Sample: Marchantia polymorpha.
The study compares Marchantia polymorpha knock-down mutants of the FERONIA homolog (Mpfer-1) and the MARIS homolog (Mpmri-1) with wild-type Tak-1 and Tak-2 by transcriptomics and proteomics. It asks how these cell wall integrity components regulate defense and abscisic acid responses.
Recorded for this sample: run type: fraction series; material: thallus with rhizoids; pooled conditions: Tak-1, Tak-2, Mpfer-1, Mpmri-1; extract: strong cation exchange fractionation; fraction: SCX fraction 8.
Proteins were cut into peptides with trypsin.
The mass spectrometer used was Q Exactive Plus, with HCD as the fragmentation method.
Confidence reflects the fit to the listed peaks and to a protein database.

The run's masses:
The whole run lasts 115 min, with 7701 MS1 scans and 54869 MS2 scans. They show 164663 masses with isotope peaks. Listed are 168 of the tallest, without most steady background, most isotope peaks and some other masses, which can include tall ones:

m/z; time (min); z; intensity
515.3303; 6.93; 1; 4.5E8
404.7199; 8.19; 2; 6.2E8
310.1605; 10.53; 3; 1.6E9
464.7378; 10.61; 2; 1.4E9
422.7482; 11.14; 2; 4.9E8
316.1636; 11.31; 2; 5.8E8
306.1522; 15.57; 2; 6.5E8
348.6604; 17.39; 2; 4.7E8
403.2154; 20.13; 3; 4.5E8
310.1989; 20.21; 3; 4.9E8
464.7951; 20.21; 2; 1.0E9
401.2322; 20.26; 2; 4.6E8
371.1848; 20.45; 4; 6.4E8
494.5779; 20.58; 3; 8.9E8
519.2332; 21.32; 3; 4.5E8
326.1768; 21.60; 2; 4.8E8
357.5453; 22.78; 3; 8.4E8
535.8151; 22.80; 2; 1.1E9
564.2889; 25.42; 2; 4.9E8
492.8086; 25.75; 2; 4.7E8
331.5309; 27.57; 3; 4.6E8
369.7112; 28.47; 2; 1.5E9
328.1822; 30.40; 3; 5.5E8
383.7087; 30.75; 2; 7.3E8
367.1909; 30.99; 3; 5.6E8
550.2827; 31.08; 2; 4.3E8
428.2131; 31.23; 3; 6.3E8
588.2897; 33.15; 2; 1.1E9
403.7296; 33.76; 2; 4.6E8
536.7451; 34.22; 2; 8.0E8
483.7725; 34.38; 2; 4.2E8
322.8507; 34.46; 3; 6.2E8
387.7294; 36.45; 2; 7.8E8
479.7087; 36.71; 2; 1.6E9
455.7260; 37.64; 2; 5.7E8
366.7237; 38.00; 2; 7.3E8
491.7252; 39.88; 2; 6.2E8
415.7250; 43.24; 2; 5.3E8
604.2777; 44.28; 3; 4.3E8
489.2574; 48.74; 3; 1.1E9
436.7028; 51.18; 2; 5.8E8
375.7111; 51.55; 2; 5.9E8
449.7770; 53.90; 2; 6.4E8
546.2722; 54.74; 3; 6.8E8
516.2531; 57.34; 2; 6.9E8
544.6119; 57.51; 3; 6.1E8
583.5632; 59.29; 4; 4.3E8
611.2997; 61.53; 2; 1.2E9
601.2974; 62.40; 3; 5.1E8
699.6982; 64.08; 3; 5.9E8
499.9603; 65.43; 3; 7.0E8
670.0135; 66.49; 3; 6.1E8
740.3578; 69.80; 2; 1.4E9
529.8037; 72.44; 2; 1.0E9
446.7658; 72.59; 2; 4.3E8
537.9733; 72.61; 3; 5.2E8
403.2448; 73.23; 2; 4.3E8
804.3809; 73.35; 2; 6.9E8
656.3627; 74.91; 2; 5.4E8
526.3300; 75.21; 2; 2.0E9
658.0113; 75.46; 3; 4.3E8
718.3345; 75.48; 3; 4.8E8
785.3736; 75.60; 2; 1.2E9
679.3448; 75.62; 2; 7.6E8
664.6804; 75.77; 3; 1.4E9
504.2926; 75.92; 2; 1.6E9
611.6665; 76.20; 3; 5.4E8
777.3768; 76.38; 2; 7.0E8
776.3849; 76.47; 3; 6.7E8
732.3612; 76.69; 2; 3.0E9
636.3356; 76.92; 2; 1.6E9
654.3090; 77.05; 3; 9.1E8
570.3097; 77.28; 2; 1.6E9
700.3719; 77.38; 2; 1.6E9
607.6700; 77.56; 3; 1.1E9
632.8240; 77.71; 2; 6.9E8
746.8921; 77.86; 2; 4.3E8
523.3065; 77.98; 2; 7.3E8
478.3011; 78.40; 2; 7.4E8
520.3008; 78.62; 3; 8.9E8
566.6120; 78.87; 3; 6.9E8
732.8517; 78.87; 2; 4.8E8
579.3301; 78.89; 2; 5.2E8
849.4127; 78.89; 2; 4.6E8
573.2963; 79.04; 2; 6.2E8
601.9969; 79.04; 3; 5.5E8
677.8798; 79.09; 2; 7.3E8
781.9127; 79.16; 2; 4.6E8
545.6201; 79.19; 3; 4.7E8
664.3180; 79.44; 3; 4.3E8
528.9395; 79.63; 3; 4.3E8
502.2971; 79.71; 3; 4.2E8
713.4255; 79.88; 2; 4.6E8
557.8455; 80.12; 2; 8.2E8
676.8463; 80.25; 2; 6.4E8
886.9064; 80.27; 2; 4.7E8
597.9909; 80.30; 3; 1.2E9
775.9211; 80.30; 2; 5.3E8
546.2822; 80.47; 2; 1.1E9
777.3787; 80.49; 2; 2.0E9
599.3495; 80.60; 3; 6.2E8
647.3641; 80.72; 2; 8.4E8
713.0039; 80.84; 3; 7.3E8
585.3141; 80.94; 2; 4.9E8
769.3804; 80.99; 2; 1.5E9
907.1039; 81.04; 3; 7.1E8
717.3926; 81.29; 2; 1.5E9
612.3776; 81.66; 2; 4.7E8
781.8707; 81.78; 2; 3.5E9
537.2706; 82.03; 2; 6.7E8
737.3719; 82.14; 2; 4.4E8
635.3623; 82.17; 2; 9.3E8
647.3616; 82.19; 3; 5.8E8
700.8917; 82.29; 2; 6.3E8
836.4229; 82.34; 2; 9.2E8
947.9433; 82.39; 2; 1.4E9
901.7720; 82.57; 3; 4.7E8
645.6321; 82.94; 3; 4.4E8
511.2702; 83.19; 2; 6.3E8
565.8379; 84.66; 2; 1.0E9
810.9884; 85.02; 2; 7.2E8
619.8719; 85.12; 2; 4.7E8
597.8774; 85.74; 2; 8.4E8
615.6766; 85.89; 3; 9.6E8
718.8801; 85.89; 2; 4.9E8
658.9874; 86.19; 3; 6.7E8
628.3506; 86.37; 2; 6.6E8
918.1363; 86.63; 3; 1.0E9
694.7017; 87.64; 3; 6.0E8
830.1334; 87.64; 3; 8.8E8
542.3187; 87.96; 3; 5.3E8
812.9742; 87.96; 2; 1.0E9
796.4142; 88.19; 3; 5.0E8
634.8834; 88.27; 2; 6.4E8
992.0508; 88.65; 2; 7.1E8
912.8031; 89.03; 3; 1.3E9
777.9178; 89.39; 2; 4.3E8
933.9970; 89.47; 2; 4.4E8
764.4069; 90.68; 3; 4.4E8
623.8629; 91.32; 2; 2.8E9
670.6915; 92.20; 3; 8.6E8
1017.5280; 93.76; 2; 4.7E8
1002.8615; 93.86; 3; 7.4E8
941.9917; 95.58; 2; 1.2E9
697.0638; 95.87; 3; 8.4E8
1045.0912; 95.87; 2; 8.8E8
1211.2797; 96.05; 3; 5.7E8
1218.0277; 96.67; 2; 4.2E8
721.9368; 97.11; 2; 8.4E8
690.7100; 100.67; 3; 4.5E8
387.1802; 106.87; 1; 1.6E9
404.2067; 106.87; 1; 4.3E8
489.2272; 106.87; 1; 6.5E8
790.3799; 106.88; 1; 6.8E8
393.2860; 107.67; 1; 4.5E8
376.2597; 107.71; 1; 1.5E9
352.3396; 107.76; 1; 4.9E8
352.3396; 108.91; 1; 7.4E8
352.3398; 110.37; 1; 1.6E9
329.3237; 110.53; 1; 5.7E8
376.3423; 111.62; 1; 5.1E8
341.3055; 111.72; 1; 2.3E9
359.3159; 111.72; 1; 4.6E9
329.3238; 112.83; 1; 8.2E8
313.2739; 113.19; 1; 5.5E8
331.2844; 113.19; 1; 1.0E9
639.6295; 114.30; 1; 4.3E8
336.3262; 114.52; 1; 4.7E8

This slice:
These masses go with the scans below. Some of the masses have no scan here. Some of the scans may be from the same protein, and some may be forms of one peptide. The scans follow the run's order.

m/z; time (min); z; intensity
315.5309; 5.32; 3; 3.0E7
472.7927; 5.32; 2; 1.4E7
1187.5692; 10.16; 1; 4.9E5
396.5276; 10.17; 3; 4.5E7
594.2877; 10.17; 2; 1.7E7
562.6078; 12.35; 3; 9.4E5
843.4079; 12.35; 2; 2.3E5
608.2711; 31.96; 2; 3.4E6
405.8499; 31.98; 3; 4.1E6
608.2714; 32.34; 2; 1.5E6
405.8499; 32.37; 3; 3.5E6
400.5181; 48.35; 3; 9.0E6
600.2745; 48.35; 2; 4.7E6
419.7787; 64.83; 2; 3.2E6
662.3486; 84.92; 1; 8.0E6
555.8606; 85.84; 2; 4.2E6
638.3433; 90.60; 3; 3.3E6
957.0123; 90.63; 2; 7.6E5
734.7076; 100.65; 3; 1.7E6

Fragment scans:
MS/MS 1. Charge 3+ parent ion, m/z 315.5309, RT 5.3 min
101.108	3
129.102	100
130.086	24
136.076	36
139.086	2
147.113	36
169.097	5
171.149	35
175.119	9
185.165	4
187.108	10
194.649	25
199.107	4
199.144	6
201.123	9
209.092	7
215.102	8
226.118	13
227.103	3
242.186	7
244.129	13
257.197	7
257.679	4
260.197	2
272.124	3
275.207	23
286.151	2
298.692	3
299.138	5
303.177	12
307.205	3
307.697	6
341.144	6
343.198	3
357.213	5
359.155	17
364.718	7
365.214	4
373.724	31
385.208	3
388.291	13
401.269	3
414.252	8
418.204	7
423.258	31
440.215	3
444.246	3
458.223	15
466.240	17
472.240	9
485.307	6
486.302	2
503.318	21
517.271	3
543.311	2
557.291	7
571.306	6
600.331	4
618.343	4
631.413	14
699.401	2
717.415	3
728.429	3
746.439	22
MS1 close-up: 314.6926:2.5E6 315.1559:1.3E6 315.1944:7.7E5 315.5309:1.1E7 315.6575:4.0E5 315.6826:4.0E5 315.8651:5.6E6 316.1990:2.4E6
Fragment ions: {"101.108": "imm K", "129.102": "y1-H2O", "130.086": "y1-NH3", "147.113": "y1", "171.149": "a2", "187.108": "internal VD-CO", "194.649": "y3++", "199.144": "b2", "215.102": "internal VD", "242.186": "internal IK", "244.129": "internal DK", "257.197": "y2-H2O", "275.207": "y2", "307.205": "y5-H2O++", "307.697": "y5-NH3++", "343.198": "internal VDK", "357.213": "internal KDI", "359.155": "internal DKD", "364.718": "y6-H2O++", "365.214": "y6-NH3++", "373.724": "y6++", "388.291": "y3", "414.252": "y7-H2O++", "423.258": "y7++", "458.223": "internal VDKD", "472.240": "internal DKDI", "485.307": "y4-H2O", "503.318": "y4", "557.291": "b5", "631.413": "y5", "728.429": "y6-H2O", "746.439": "y6"}
Proposed peptides:
1) VVDKDIKK, probability 99%
Protein: HMG box domain-containing protein (AXG93_777s1140, A0A176VRX4)

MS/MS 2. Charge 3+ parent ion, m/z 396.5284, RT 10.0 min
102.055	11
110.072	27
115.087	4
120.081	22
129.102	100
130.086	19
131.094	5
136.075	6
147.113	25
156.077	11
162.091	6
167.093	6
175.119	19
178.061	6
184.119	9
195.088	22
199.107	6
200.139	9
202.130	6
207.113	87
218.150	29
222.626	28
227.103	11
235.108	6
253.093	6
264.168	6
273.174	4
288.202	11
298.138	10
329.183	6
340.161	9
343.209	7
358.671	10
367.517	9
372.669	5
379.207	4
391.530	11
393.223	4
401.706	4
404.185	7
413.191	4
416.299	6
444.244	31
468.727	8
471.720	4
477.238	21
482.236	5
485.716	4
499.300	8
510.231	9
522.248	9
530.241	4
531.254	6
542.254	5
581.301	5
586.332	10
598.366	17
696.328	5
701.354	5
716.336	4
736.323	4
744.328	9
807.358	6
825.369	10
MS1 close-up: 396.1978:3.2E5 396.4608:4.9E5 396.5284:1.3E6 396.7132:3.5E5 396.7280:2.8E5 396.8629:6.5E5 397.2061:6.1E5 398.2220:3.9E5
Fragment ions: {"102.055": "imm E", "110.072": "imm H", "120.081": "imm F", "129.102": "y1-H2O", "130.086": "y1-NH3", "147.113": "y1", "199.107": "internal PE-CO", "200.139": "y2-H2O", "207.113": "a2", "218.150": "y2", "222.626": "y4++", "227.103": "internal PE", "235.108": "b2", "253.093": "internal DH", "298.138": "internal PEA", "329.183": "y3-H2O", "367.517": "y9+++", "372.669": "b6++", "404.185": "y7-H2O++", "413.191": "y7++", "444.244": "y4", "468.727": "y8-NH3++", "477.238": "y8++", "485.716": "b8++", "510.231": "internal KEDH", "542.254": "y9-NH3++", "581.301": "y5", "696.328": "y6", "716.336": "a6", "744.328": "b6", "807.358": "y7-H2O", "825.369": "y7"}
Proposed peptides:
1) SFKEDHPEAK, probability 99%
Protein: HMG box domain-containing protein (AXG93_777s1140, A0A176VRX4)

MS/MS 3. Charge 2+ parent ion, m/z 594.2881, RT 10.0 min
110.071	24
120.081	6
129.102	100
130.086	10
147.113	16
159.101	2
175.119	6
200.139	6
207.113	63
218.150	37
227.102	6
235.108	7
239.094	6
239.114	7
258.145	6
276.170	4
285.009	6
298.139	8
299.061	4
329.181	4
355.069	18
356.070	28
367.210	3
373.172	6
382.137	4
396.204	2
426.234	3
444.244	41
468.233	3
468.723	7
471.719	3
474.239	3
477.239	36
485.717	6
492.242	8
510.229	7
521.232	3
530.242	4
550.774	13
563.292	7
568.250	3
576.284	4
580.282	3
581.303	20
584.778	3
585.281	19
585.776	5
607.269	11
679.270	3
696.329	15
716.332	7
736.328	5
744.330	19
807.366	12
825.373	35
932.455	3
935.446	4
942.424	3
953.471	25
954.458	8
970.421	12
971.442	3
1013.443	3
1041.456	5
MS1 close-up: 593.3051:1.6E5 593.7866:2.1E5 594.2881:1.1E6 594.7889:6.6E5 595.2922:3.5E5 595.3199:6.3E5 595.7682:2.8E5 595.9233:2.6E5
The same neutral mass as scan 2, in a different charge state and at about the same time. Recurring here: that scan's b8++, y1, y2, y4, y5, y6, y7 and y8++.
Fragment ions: {"110.071": "imm H", "120.081": "imm F", "129.102": "y1-H2O", "130.086": "y1-NH3", "147.113": "y1", "200.139": "y2-H2O", "207.113": "a2", "218.150": "y2", "227.102": "internal PE", "235.108": "b2", "258.145": "internal KE", "276.170": "internal FK", "298.139": "internal PEA", "329.181": "y3-H2O", "373.172": "internal KED", "382.137": "internal EDH", "426.234": "y4-H2O", "444.244": "y4", "468.233": "y8-H2O++", "468.723": "y8-NH3++", "474.239": "b4-H2O", "477.239": "y8++", "485.717": "b8++", "492.242": "b4", "510.229": "internal KEDH", "521.232": "b9++", "550.774": "y9++", "563.292": "y5-H2O", "581.303": "y5", "585.281": "parent-H2O++", "585.776": "parent-NH3++", "607.269": "b5", "696.329": "y6", "716.332": "a6", "744.330": "b6", "807.366": "y7-H2O", "825.373": "y7", "935.446": "y8-H2O", "942.424": "a8", "953.471": "y8", "970.421": "b8", "1041.456": "b9"}
Proposed peptides:
1) SFKEDHPEAK, probability 99%
Protein: HMG box domain-containing protein (AXG93_777s1140, A0A176VRX4)

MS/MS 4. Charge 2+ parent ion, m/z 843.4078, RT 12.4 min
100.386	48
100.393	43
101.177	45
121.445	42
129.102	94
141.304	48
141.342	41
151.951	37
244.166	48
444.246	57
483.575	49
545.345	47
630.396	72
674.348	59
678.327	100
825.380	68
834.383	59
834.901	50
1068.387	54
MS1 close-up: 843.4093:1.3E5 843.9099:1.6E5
Fragment ions: {"129.102": "y1-H2O", "244.166": "y2", "444.246": "b4", "674.348": "y7", "678.327": "y14++", "834.901": "parent-NH3++"}
Proposed peptides:
1) SKDLDSTAGHSSQAGPK, probability 90%
Protein: ZZ-type domain-containing protein (AXG93_1962s1510, A0A176WEE7)

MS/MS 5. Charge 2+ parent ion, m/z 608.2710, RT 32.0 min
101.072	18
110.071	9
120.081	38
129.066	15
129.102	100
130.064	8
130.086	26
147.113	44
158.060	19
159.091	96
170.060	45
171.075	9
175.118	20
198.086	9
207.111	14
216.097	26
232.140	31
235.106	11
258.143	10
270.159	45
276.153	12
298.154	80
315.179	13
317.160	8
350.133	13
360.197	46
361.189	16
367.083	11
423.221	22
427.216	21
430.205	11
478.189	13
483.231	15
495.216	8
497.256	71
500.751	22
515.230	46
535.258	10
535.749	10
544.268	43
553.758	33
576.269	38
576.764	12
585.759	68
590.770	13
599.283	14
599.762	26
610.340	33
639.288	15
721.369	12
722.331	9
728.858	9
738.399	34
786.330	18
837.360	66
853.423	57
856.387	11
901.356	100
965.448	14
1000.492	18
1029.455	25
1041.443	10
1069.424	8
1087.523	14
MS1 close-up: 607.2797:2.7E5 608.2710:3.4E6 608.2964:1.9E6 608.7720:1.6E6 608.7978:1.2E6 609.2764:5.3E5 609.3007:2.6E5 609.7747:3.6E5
Fragment ions: {"120.081": "imm F", "129.102": "y1-H2O", "130.086": "y1-NH3", "147.113": "y1", "159.091": "imm W", "258.143": "y2-H2O", "276.153": "y2", "298.154": "b2-NH3", "315.179": "b2", "423.221": "y3", "430.205": "b3", "483.231": "y8-CH4SO++", "515.230": "y8++", "576.269": "parent-CH4SO++", "599.762": "parent-NH3++", "639.288": "y5", "722.331": "y6-CH4SO", "786.330": "y6", "837.360": "y7-CH4SO", "901.356": "y7", "965.448": "y8-CH4SO", "1029.455": "y8", "1069.424": "b8"}
Proposed peptides:
1) WKDM(ox)SEFEK, probability 99%
Protein: HMG box domain-containing protein (AXG93_777s1140, A0A176VRX4)
Probably mixed in: GASFDQLHQGR/2 at m/z 608.30, with b2 129.066, y1 175.118, b3 216.097, y2 232.140, y3 360.197, b5 478.189, y4 497.256, y5 610.340, y6 738.399, y7 853.423, b8 856.387, y8 1000.492, y9 1087.523

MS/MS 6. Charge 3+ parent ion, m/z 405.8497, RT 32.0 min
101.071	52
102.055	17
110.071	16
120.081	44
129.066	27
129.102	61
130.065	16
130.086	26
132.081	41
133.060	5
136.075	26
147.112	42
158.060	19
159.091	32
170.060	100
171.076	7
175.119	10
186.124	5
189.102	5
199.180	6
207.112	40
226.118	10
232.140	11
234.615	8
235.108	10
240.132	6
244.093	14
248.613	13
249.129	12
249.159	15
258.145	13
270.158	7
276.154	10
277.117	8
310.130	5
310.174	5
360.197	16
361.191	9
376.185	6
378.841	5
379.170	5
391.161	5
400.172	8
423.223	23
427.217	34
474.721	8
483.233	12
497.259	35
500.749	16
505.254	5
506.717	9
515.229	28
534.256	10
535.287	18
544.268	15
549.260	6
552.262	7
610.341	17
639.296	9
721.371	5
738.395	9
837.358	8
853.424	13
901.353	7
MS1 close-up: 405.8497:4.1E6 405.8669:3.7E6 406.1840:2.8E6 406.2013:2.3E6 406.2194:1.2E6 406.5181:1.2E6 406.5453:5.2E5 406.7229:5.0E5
Same neutral mass as scan 5, in a different charge state and at about the same time. Shared peaks include that scan's y1, y2, y3, y5, y7 and y8++.
Fragment ions: {"102.055": "imm E", "120.081": "imm F", "129.102": "y1-H2O", "130.086": "y1-NH3", "147.112": "y1", "159.091": "imm W", "258.145": "y2-H2O", "276.154": "y2", "391.161": "internal KDM(ox)", "400.172": "parent-NH3+++", "423.223": "y3", "483.233": "y8-CH4SO++", "506.717": "y8-NH3++", "515.229": "y8++", "534.256": "y4-H2O", "552.262": "y4", "639.296": "y5", "837.358": "y7-CH4SO", "901.353": "y7"}
Proposed peptides:
1) WKDM(ox)SEFEK, probability 99%
Protein: HMG box domain-containing protein (AXG93_777s1140, A0A176VRX4)
Probably mixed in: GASFDQLHQGR/3 at m/z 405.87, with b2 129.066, y1 175.119, y2 232.140, y3 360.197, y4 497.259, y5 610.341, y6 738.395, y7 853.424

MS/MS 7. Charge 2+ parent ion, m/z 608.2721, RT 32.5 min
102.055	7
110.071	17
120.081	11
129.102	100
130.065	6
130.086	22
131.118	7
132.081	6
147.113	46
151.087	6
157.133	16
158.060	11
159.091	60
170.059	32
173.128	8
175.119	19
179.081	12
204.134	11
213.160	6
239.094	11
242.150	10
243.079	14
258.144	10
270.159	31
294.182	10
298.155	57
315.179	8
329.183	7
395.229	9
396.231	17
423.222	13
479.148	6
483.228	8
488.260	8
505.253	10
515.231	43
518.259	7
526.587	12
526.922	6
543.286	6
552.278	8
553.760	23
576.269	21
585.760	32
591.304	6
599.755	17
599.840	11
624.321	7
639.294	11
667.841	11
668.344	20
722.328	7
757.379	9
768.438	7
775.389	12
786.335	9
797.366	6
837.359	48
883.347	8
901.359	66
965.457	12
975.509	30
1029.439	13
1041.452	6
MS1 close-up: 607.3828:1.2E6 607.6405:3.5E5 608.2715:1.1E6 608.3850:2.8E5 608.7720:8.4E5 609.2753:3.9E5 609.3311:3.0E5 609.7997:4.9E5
Same precursor as scan 5. The peaks in common include that scan's b2, y1, y3, y5, y6, y7, y8 and y8++.
Fragment ions: {"102.055": "imm E", "120.081": "imm F", "129.102": "y1-H2O", "130.086": "y1-NH3", "147.113": "y1", "159.091": "imm W", "258.144": "y2-H2O", "298.155": "b2-NH3", "315.179": "b2", "423.222": "y3", "483.228": "y8-CH4SO++", "515.231": "y8++", "576.269": "parent-CH4SO++", "599.755": "parent-NH3++", "639.294": "y5", "786.335": "y6", "837.359": "y7-CH4SO", "883.347": "y7-H2O", "901.359": "y7", "965.457": "y8-CH4SO", "1029.439": "y8"}
Proposed peptides:
1) WKDM(ox)SEFEK, probability 99%
Protein: HMG box domain-containing protein (AXG93_777s1140, A0A176VRX4)

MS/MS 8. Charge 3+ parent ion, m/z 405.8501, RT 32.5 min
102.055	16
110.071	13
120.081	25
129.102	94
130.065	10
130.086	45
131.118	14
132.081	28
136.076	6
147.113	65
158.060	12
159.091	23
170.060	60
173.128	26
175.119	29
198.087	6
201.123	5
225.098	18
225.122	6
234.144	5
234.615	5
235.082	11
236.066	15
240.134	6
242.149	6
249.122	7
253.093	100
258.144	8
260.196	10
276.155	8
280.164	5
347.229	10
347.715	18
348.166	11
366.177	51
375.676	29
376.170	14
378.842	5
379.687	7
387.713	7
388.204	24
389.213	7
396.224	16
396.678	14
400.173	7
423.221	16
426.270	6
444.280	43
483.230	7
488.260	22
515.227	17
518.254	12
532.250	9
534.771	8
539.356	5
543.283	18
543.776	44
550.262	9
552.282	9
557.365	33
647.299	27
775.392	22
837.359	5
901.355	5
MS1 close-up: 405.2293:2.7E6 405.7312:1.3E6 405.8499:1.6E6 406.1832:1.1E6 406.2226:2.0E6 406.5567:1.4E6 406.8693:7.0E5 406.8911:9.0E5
The same neutral mass as scan 5, in a different charge state. The peaks in common include that scan's y1, y2, y3, y7 and y8++.
Fragment ions: {"102.055": "imm E", "120.081": "imm F", "129.102": "y1-H2O", "130.065": "y2-NH3++", "130.086": "y1-NH3", "147.113": "y1", "159.091": "imm W", "258.144": "y2-H2O", "276.155": "y2", "400.173": "parent-NH3+++", "423.221": "y3", "483.230": "y8-CH4SO++", "515.227": "y8++", "837.359": "y7-CH4SO", "901.355": "y7"}
Proposed peptides:
1) WKDM(ox)SEFEK, probability 99%
Protein: HMG box domain-containing protein (AXG93_777s1140, A0A176VRX4)
Probably mixed in: IQSIKEEVDR/3 at m/z 406.22, with y1 175.119, b2 242.149, y3 389.213, y4 518.254, y5 647.299, y6 775.392

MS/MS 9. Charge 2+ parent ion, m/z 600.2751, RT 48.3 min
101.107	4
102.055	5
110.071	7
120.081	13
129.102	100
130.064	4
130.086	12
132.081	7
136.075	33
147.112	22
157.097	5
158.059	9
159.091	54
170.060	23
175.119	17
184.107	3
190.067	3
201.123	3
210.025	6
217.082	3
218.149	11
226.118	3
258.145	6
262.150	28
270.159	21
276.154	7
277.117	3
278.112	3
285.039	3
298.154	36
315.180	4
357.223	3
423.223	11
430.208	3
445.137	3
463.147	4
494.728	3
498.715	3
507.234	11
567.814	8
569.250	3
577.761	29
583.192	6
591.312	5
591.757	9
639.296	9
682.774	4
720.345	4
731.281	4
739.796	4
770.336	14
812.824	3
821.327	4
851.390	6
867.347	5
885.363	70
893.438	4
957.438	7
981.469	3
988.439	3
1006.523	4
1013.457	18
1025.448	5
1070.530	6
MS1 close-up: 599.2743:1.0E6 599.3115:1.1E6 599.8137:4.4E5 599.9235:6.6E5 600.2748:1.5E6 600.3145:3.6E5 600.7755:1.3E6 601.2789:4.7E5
Relative to scan 6, this peptide measures about 15.99 Da lighter. The peaks in common include scan 6's y1, y2, y3 and y5. Shifted by that mass, divided by the ion's charge: scan 6's y7 to 885.363, y8++ to 507.234.
Fragment ions: {"101.107": "imm K", "102.055": "imm E", "120.081": "imm F", "129.102": "y1-H2O", "130.086": "y1-NH3", "147.112": "y1", "159.091": "imm W", "217.082": "internal SE", "258.145": "y2-H2O", "276.154": "y2", "277.117": "internal EF", "298.154": "b2-NH3", "315.180": "b2", "423.223": "y3", "430.208": "b3", "463.147": "internal DMSE", "498.715": "y8-NH3++", "507.234": "y8++", "591.757": "parent-NH3++", "639.296": "y5", "770.336": "y6", "867.347": "y7-H2O", "885.363": "y7", "1013.457": "y8"}
Proposed peptides:
1) WKDMSEFEK, probability 99%
Protein: HMG box domain-containing protein (AXG93_777s1140, A0A176VRX4)

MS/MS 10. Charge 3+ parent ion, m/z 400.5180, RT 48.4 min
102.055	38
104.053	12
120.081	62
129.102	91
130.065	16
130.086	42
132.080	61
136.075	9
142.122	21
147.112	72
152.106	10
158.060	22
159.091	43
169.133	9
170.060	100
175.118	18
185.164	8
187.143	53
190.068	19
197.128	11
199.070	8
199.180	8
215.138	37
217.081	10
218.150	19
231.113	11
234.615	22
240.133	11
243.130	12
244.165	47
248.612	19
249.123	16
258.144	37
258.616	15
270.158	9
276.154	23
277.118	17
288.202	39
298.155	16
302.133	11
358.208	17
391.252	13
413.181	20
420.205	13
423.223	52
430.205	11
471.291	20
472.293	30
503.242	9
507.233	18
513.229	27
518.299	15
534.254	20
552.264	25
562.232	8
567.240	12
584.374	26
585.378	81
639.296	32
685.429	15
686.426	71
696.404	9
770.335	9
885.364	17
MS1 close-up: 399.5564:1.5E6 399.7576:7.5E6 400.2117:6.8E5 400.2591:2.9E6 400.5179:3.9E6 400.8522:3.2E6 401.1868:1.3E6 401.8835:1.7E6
The same neutral mass as scan 9, at another charge and at about the same time. Recurring here: scan 9's b3, y1, y2, y3, y5, y6, y7 and y8++.
Fragment ions: {"102.055": "imm E", "104.053": "imm M", "120.081": "imm F", "129.102": "y1-H2O", "130.086": "y1-NH3", "147.112": "y1", "159.091": "imm W", "258.144": "y2-H2O", "276.154": "y2", "298.155": "b2-NH3", "413.181": "b3-NH3", "423.223": "y3", "430.205": "b3", "507.233": "y8++", "534.254": "y4-H2O", "552.264": "y4", "639.296": "y5", "770.335": "y6", "885.364": "y7"}
Proposed peptides:
1) WKDMSEFEK, probability 99%
Protein: HMG box domain-containing protein (AXG93_777s1140, A0A176VRX4)

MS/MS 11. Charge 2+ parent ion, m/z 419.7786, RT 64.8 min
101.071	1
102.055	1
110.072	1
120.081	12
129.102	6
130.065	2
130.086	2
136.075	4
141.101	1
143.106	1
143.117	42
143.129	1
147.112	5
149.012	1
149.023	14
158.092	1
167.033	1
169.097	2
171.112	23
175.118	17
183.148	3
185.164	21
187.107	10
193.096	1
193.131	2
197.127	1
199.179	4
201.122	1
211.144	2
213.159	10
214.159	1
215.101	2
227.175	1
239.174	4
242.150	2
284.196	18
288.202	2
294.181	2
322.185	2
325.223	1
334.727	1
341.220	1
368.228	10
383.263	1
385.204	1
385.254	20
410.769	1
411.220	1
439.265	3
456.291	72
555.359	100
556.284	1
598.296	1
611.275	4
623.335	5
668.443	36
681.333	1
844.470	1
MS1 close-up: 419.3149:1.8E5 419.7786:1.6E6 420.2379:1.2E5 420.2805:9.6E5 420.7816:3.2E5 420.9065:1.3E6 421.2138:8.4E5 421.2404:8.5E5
Fragment ions: {"141.101": "internal AP-CO", "143.117": "a2", "158.092": "y1-NH3", "169.097": "internal AP", "171.112": "b2", "175.118": "y1", "183.148": "internal PI-CO", "185.164": "internal IV-CO", "199.179": "internal LI-CO", "211.144": "internal PI", "213.159": "internal IV", "227.175": "internal LI", "284.196": "b3", "288.202": "y2", "334.727": "y6++", "368.228": "y3-NH3", "383.263": "b4", "385.254": "y3", "410.769": "parent-H2O++", "439.265": "y4-NH3", "456.291": "y4", "555.359": "y5", "668.443": "y6"}
Proposed peptides:
1) GLIVAPIR, probability 99%
Protein: FAM86 N-terminal domain-containing protein (AXG93_154s1240, A0A176VIE4)

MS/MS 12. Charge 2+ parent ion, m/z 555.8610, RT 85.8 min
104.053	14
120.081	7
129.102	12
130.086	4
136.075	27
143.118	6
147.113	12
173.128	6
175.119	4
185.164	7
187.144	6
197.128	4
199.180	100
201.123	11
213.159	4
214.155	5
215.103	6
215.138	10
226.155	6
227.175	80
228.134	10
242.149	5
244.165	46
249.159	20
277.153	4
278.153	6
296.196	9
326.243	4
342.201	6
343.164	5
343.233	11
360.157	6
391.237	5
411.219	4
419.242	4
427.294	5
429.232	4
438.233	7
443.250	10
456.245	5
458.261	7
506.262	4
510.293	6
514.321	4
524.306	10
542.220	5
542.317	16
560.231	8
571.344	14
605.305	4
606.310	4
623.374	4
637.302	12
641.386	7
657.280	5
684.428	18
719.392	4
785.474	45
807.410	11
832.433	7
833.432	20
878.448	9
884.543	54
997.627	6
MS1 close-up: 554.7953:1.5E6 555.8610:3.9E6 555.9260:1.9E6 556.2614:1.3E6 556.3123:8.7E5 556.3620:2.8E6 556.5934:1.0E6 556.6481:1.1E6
Fragment ions: {"129.102": "y1-H2O", "130.086": "y1-NH3", "147.113": "y1", "173.128": "internal VT-CO", "185.164": "internal LV-CO", "187.144": "internal TL-CO", "197.128": "internal VP", "199.180": "a2", "201.123": "internal VT", "213.159": "internal LV", "215.103": "internal DV", "215.138": "internal TL", "226.155": "y2-H2O", "227.175": "b2", "244.165": "y2", "326.243": "b3", "342.201": "internal LLD", "343.233": "y3", "427.294": "b4", "443.250": "internal TLLD", "458.261": "y4", "571.344": "y5", "684.428": "y6", "785.474": "y7", "884.543": "y8", "997.627": "y9"}
Proposed peptides:
1) LLVTLLDVPK, probability 99%
Protein: ZZ-type domain-containing protein (AXG93_1962s1510, A0A176WEE7)

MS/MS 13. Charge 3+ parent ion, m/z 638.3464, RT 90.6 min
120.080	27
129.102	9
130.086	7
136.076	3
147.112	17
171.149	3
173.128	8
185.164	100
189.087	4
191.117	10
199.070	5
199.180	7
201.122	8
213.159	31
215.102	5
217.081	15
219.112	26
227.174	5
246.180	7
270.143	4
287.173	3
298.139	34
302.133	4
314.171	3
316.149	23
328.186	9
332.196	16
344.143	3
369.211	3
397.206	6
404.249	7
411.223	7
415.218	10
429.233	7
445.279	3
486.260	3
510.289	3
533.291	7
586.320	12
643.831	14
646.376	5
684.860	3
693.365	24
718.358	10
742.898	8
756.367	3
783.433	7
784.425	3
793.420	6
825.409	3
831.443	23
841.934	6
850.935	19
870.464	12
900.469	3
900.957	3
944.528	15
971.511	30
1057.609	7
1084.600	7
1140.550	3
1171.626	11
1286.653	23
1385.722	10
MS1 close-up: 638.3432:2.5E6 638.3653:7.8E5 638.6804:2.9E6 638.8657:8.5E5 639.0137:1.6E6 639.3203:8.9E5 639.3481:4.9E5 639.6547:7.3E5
Fragment ions: {"129.102": "y1-H2O", "130.086": "y1-NH3", "147.112": "y1", "173.128": "internal TV-CO", "185.164": "a2", "189.087": "internal TS", "199.070": "internal DT-H2O", "201.122": "internal TV", "213.159": "b2", "215.102": "internal VD", "217.081": "internal DT", "246.180": "y2", "298.139": "internal VDT-H2O", "302.133": "internal VDS", "314.171": "internal VVD", "316.149": "internal VDT", "328.186": "b3", "404.249": "y4", "411.223": "b4-H2O", "415.218": "internal VDTV", "429.233": "b4", "486.260": "y9++", "510.289": "b5-H2O", "533.291": "y5", "586.320": "y11++", "643.831": "y12++", "646.376": "y6", "693.365": "y13++", "742.898": "y14++", "783.433": "y7", "793.420": "y15++", "841.934": "y16-H2O++", "850.935": "y16++", "870.464": "y8", "900.469": "y17++", "971.511": "y9", "1084.600": "y10", "1171.626": "y11", "1286.653": "y12", "1385.722": "y13"}
Proposed peptides:
1) LVDTVVDSITSHIESAVK, probability 99%
Protein: ZZ-type domain-containing protein (AXG93_1962s1510, A0A176WEE7)
Probably mixed in: FALLIDDLEVK/2 at m/z 638.36, with b2 219.112, b3 332.196, b4 445.279, y6 718.358, y7 831.443, y8 944.528, y9 1057.609

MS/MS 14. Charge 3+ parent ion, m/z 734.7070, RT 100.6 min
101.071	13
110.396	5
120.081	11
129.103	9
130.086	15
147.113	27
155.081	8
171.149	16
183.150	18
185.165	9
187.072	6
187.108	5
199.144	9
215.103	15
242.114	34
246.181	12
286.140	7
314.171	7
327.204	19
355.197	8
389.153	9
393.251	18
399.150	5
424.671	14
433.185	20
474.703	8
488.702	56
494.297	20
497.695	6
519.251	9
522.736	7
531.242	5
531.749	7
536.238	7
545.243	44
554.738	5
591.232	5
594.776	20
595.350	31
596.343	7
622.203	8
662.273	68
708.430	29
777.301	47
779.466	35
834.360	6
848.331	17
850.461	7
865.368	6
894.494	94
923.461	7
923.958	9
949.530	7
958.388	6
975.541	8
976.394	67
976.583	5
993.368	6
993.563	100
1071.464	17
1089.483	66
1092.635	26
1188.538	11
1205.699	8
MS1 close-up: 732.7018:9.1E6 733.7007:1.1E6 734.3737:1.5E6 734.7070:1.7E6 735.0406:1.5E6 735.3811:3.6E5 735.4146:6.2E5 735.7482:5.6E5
Fragment ions: no ion series assigned
Proposed peptides: no reliable match

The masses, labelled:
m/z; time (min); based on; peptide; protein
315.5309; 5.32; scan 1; VVDKDIKK; HMG box domain-containing protein (A0A176VRX4)
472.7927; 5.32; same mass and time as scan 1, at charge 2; VVDKDIKK; HMG box domain-containing protein (A0A176VRX4)
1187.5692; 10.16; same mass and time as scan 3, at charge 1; SFKEDHPEAK; HMG box domain-containing protein (A0A176VRX4)
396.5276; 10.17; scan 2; SFKEDHPEAK; HMG box domain-containing protein (A0A176VRX4)
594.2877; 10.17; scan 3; SFKEDHPEAK; HMG box domain-containing protein (A0A176VRX4)
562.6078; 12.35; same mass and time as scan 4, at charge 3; SKDLDSTAGHSSQAGPK; ZZ-type domain-containing protein (A0A176WEE7)
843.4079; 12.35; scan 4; SKDLDSTAGHSSQAGPK; ZZ-type domain-containing protein (A0A176WEE7)
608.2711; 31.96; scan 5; WKDM(ox)SEFEK; HMG box domain-containing protein (A0A176VRX4)
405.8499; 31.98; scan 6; WKDM(ox)SEFEK; HMG box domain-containing protein (A0A176VRX4)
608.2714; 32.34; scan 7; WKDM(ox)SEFEK; HMG box domain-containing protein (A0A176VRX4)
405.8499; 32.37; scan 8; WKDM(ox)SEFEK; HMG box domain-containing protein (A0A176VRX4)
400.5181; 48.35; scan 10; WKDMSEFEK; HMG box domain-containing protein (A0A176VRX4)
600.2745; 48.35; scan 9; WKDMSEFEK; HMG box domain-containing protein (A0A176VRX4)
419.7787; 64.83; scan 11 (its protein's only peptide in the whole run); GLIVAPIR; FAM86 N-terminal domain-containing protein (A0A176VIE4) (rests on one peptide)
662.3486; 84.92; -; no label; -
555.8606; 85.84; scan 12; LLVTLLDVPK; ZZ-type domain-containing protein (A0A176WEE7)
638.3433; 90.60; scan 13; LVDTVVDSITSHIESAVK; ZZ-type domain-containing protein (A0A176WEE7)
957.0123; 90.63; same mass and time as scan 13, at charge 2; LVDTVVDSITSHIESAVK; ZZ-type domain-containing protein (A0A176WEE7)
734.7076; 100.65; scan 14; no label; -

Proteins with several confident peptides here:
- Scans 1, 2, 3, 5, 6, 7, 8, 9 and 10: 3 peptides of HMG box domain-containing protein (AXG93_777s1140, A0A176VRX4). These scans cover residues 23-30, 76-85 and 98-106 of its 173 residues.
- Scans 4, 12 and 13: 3 peptides of ZZ-type domain-containing protein (AXG93_1962s1510, A0A176WEE7). These scans cover residues 88-97, 157-174 and 514-530 of its 804 residues.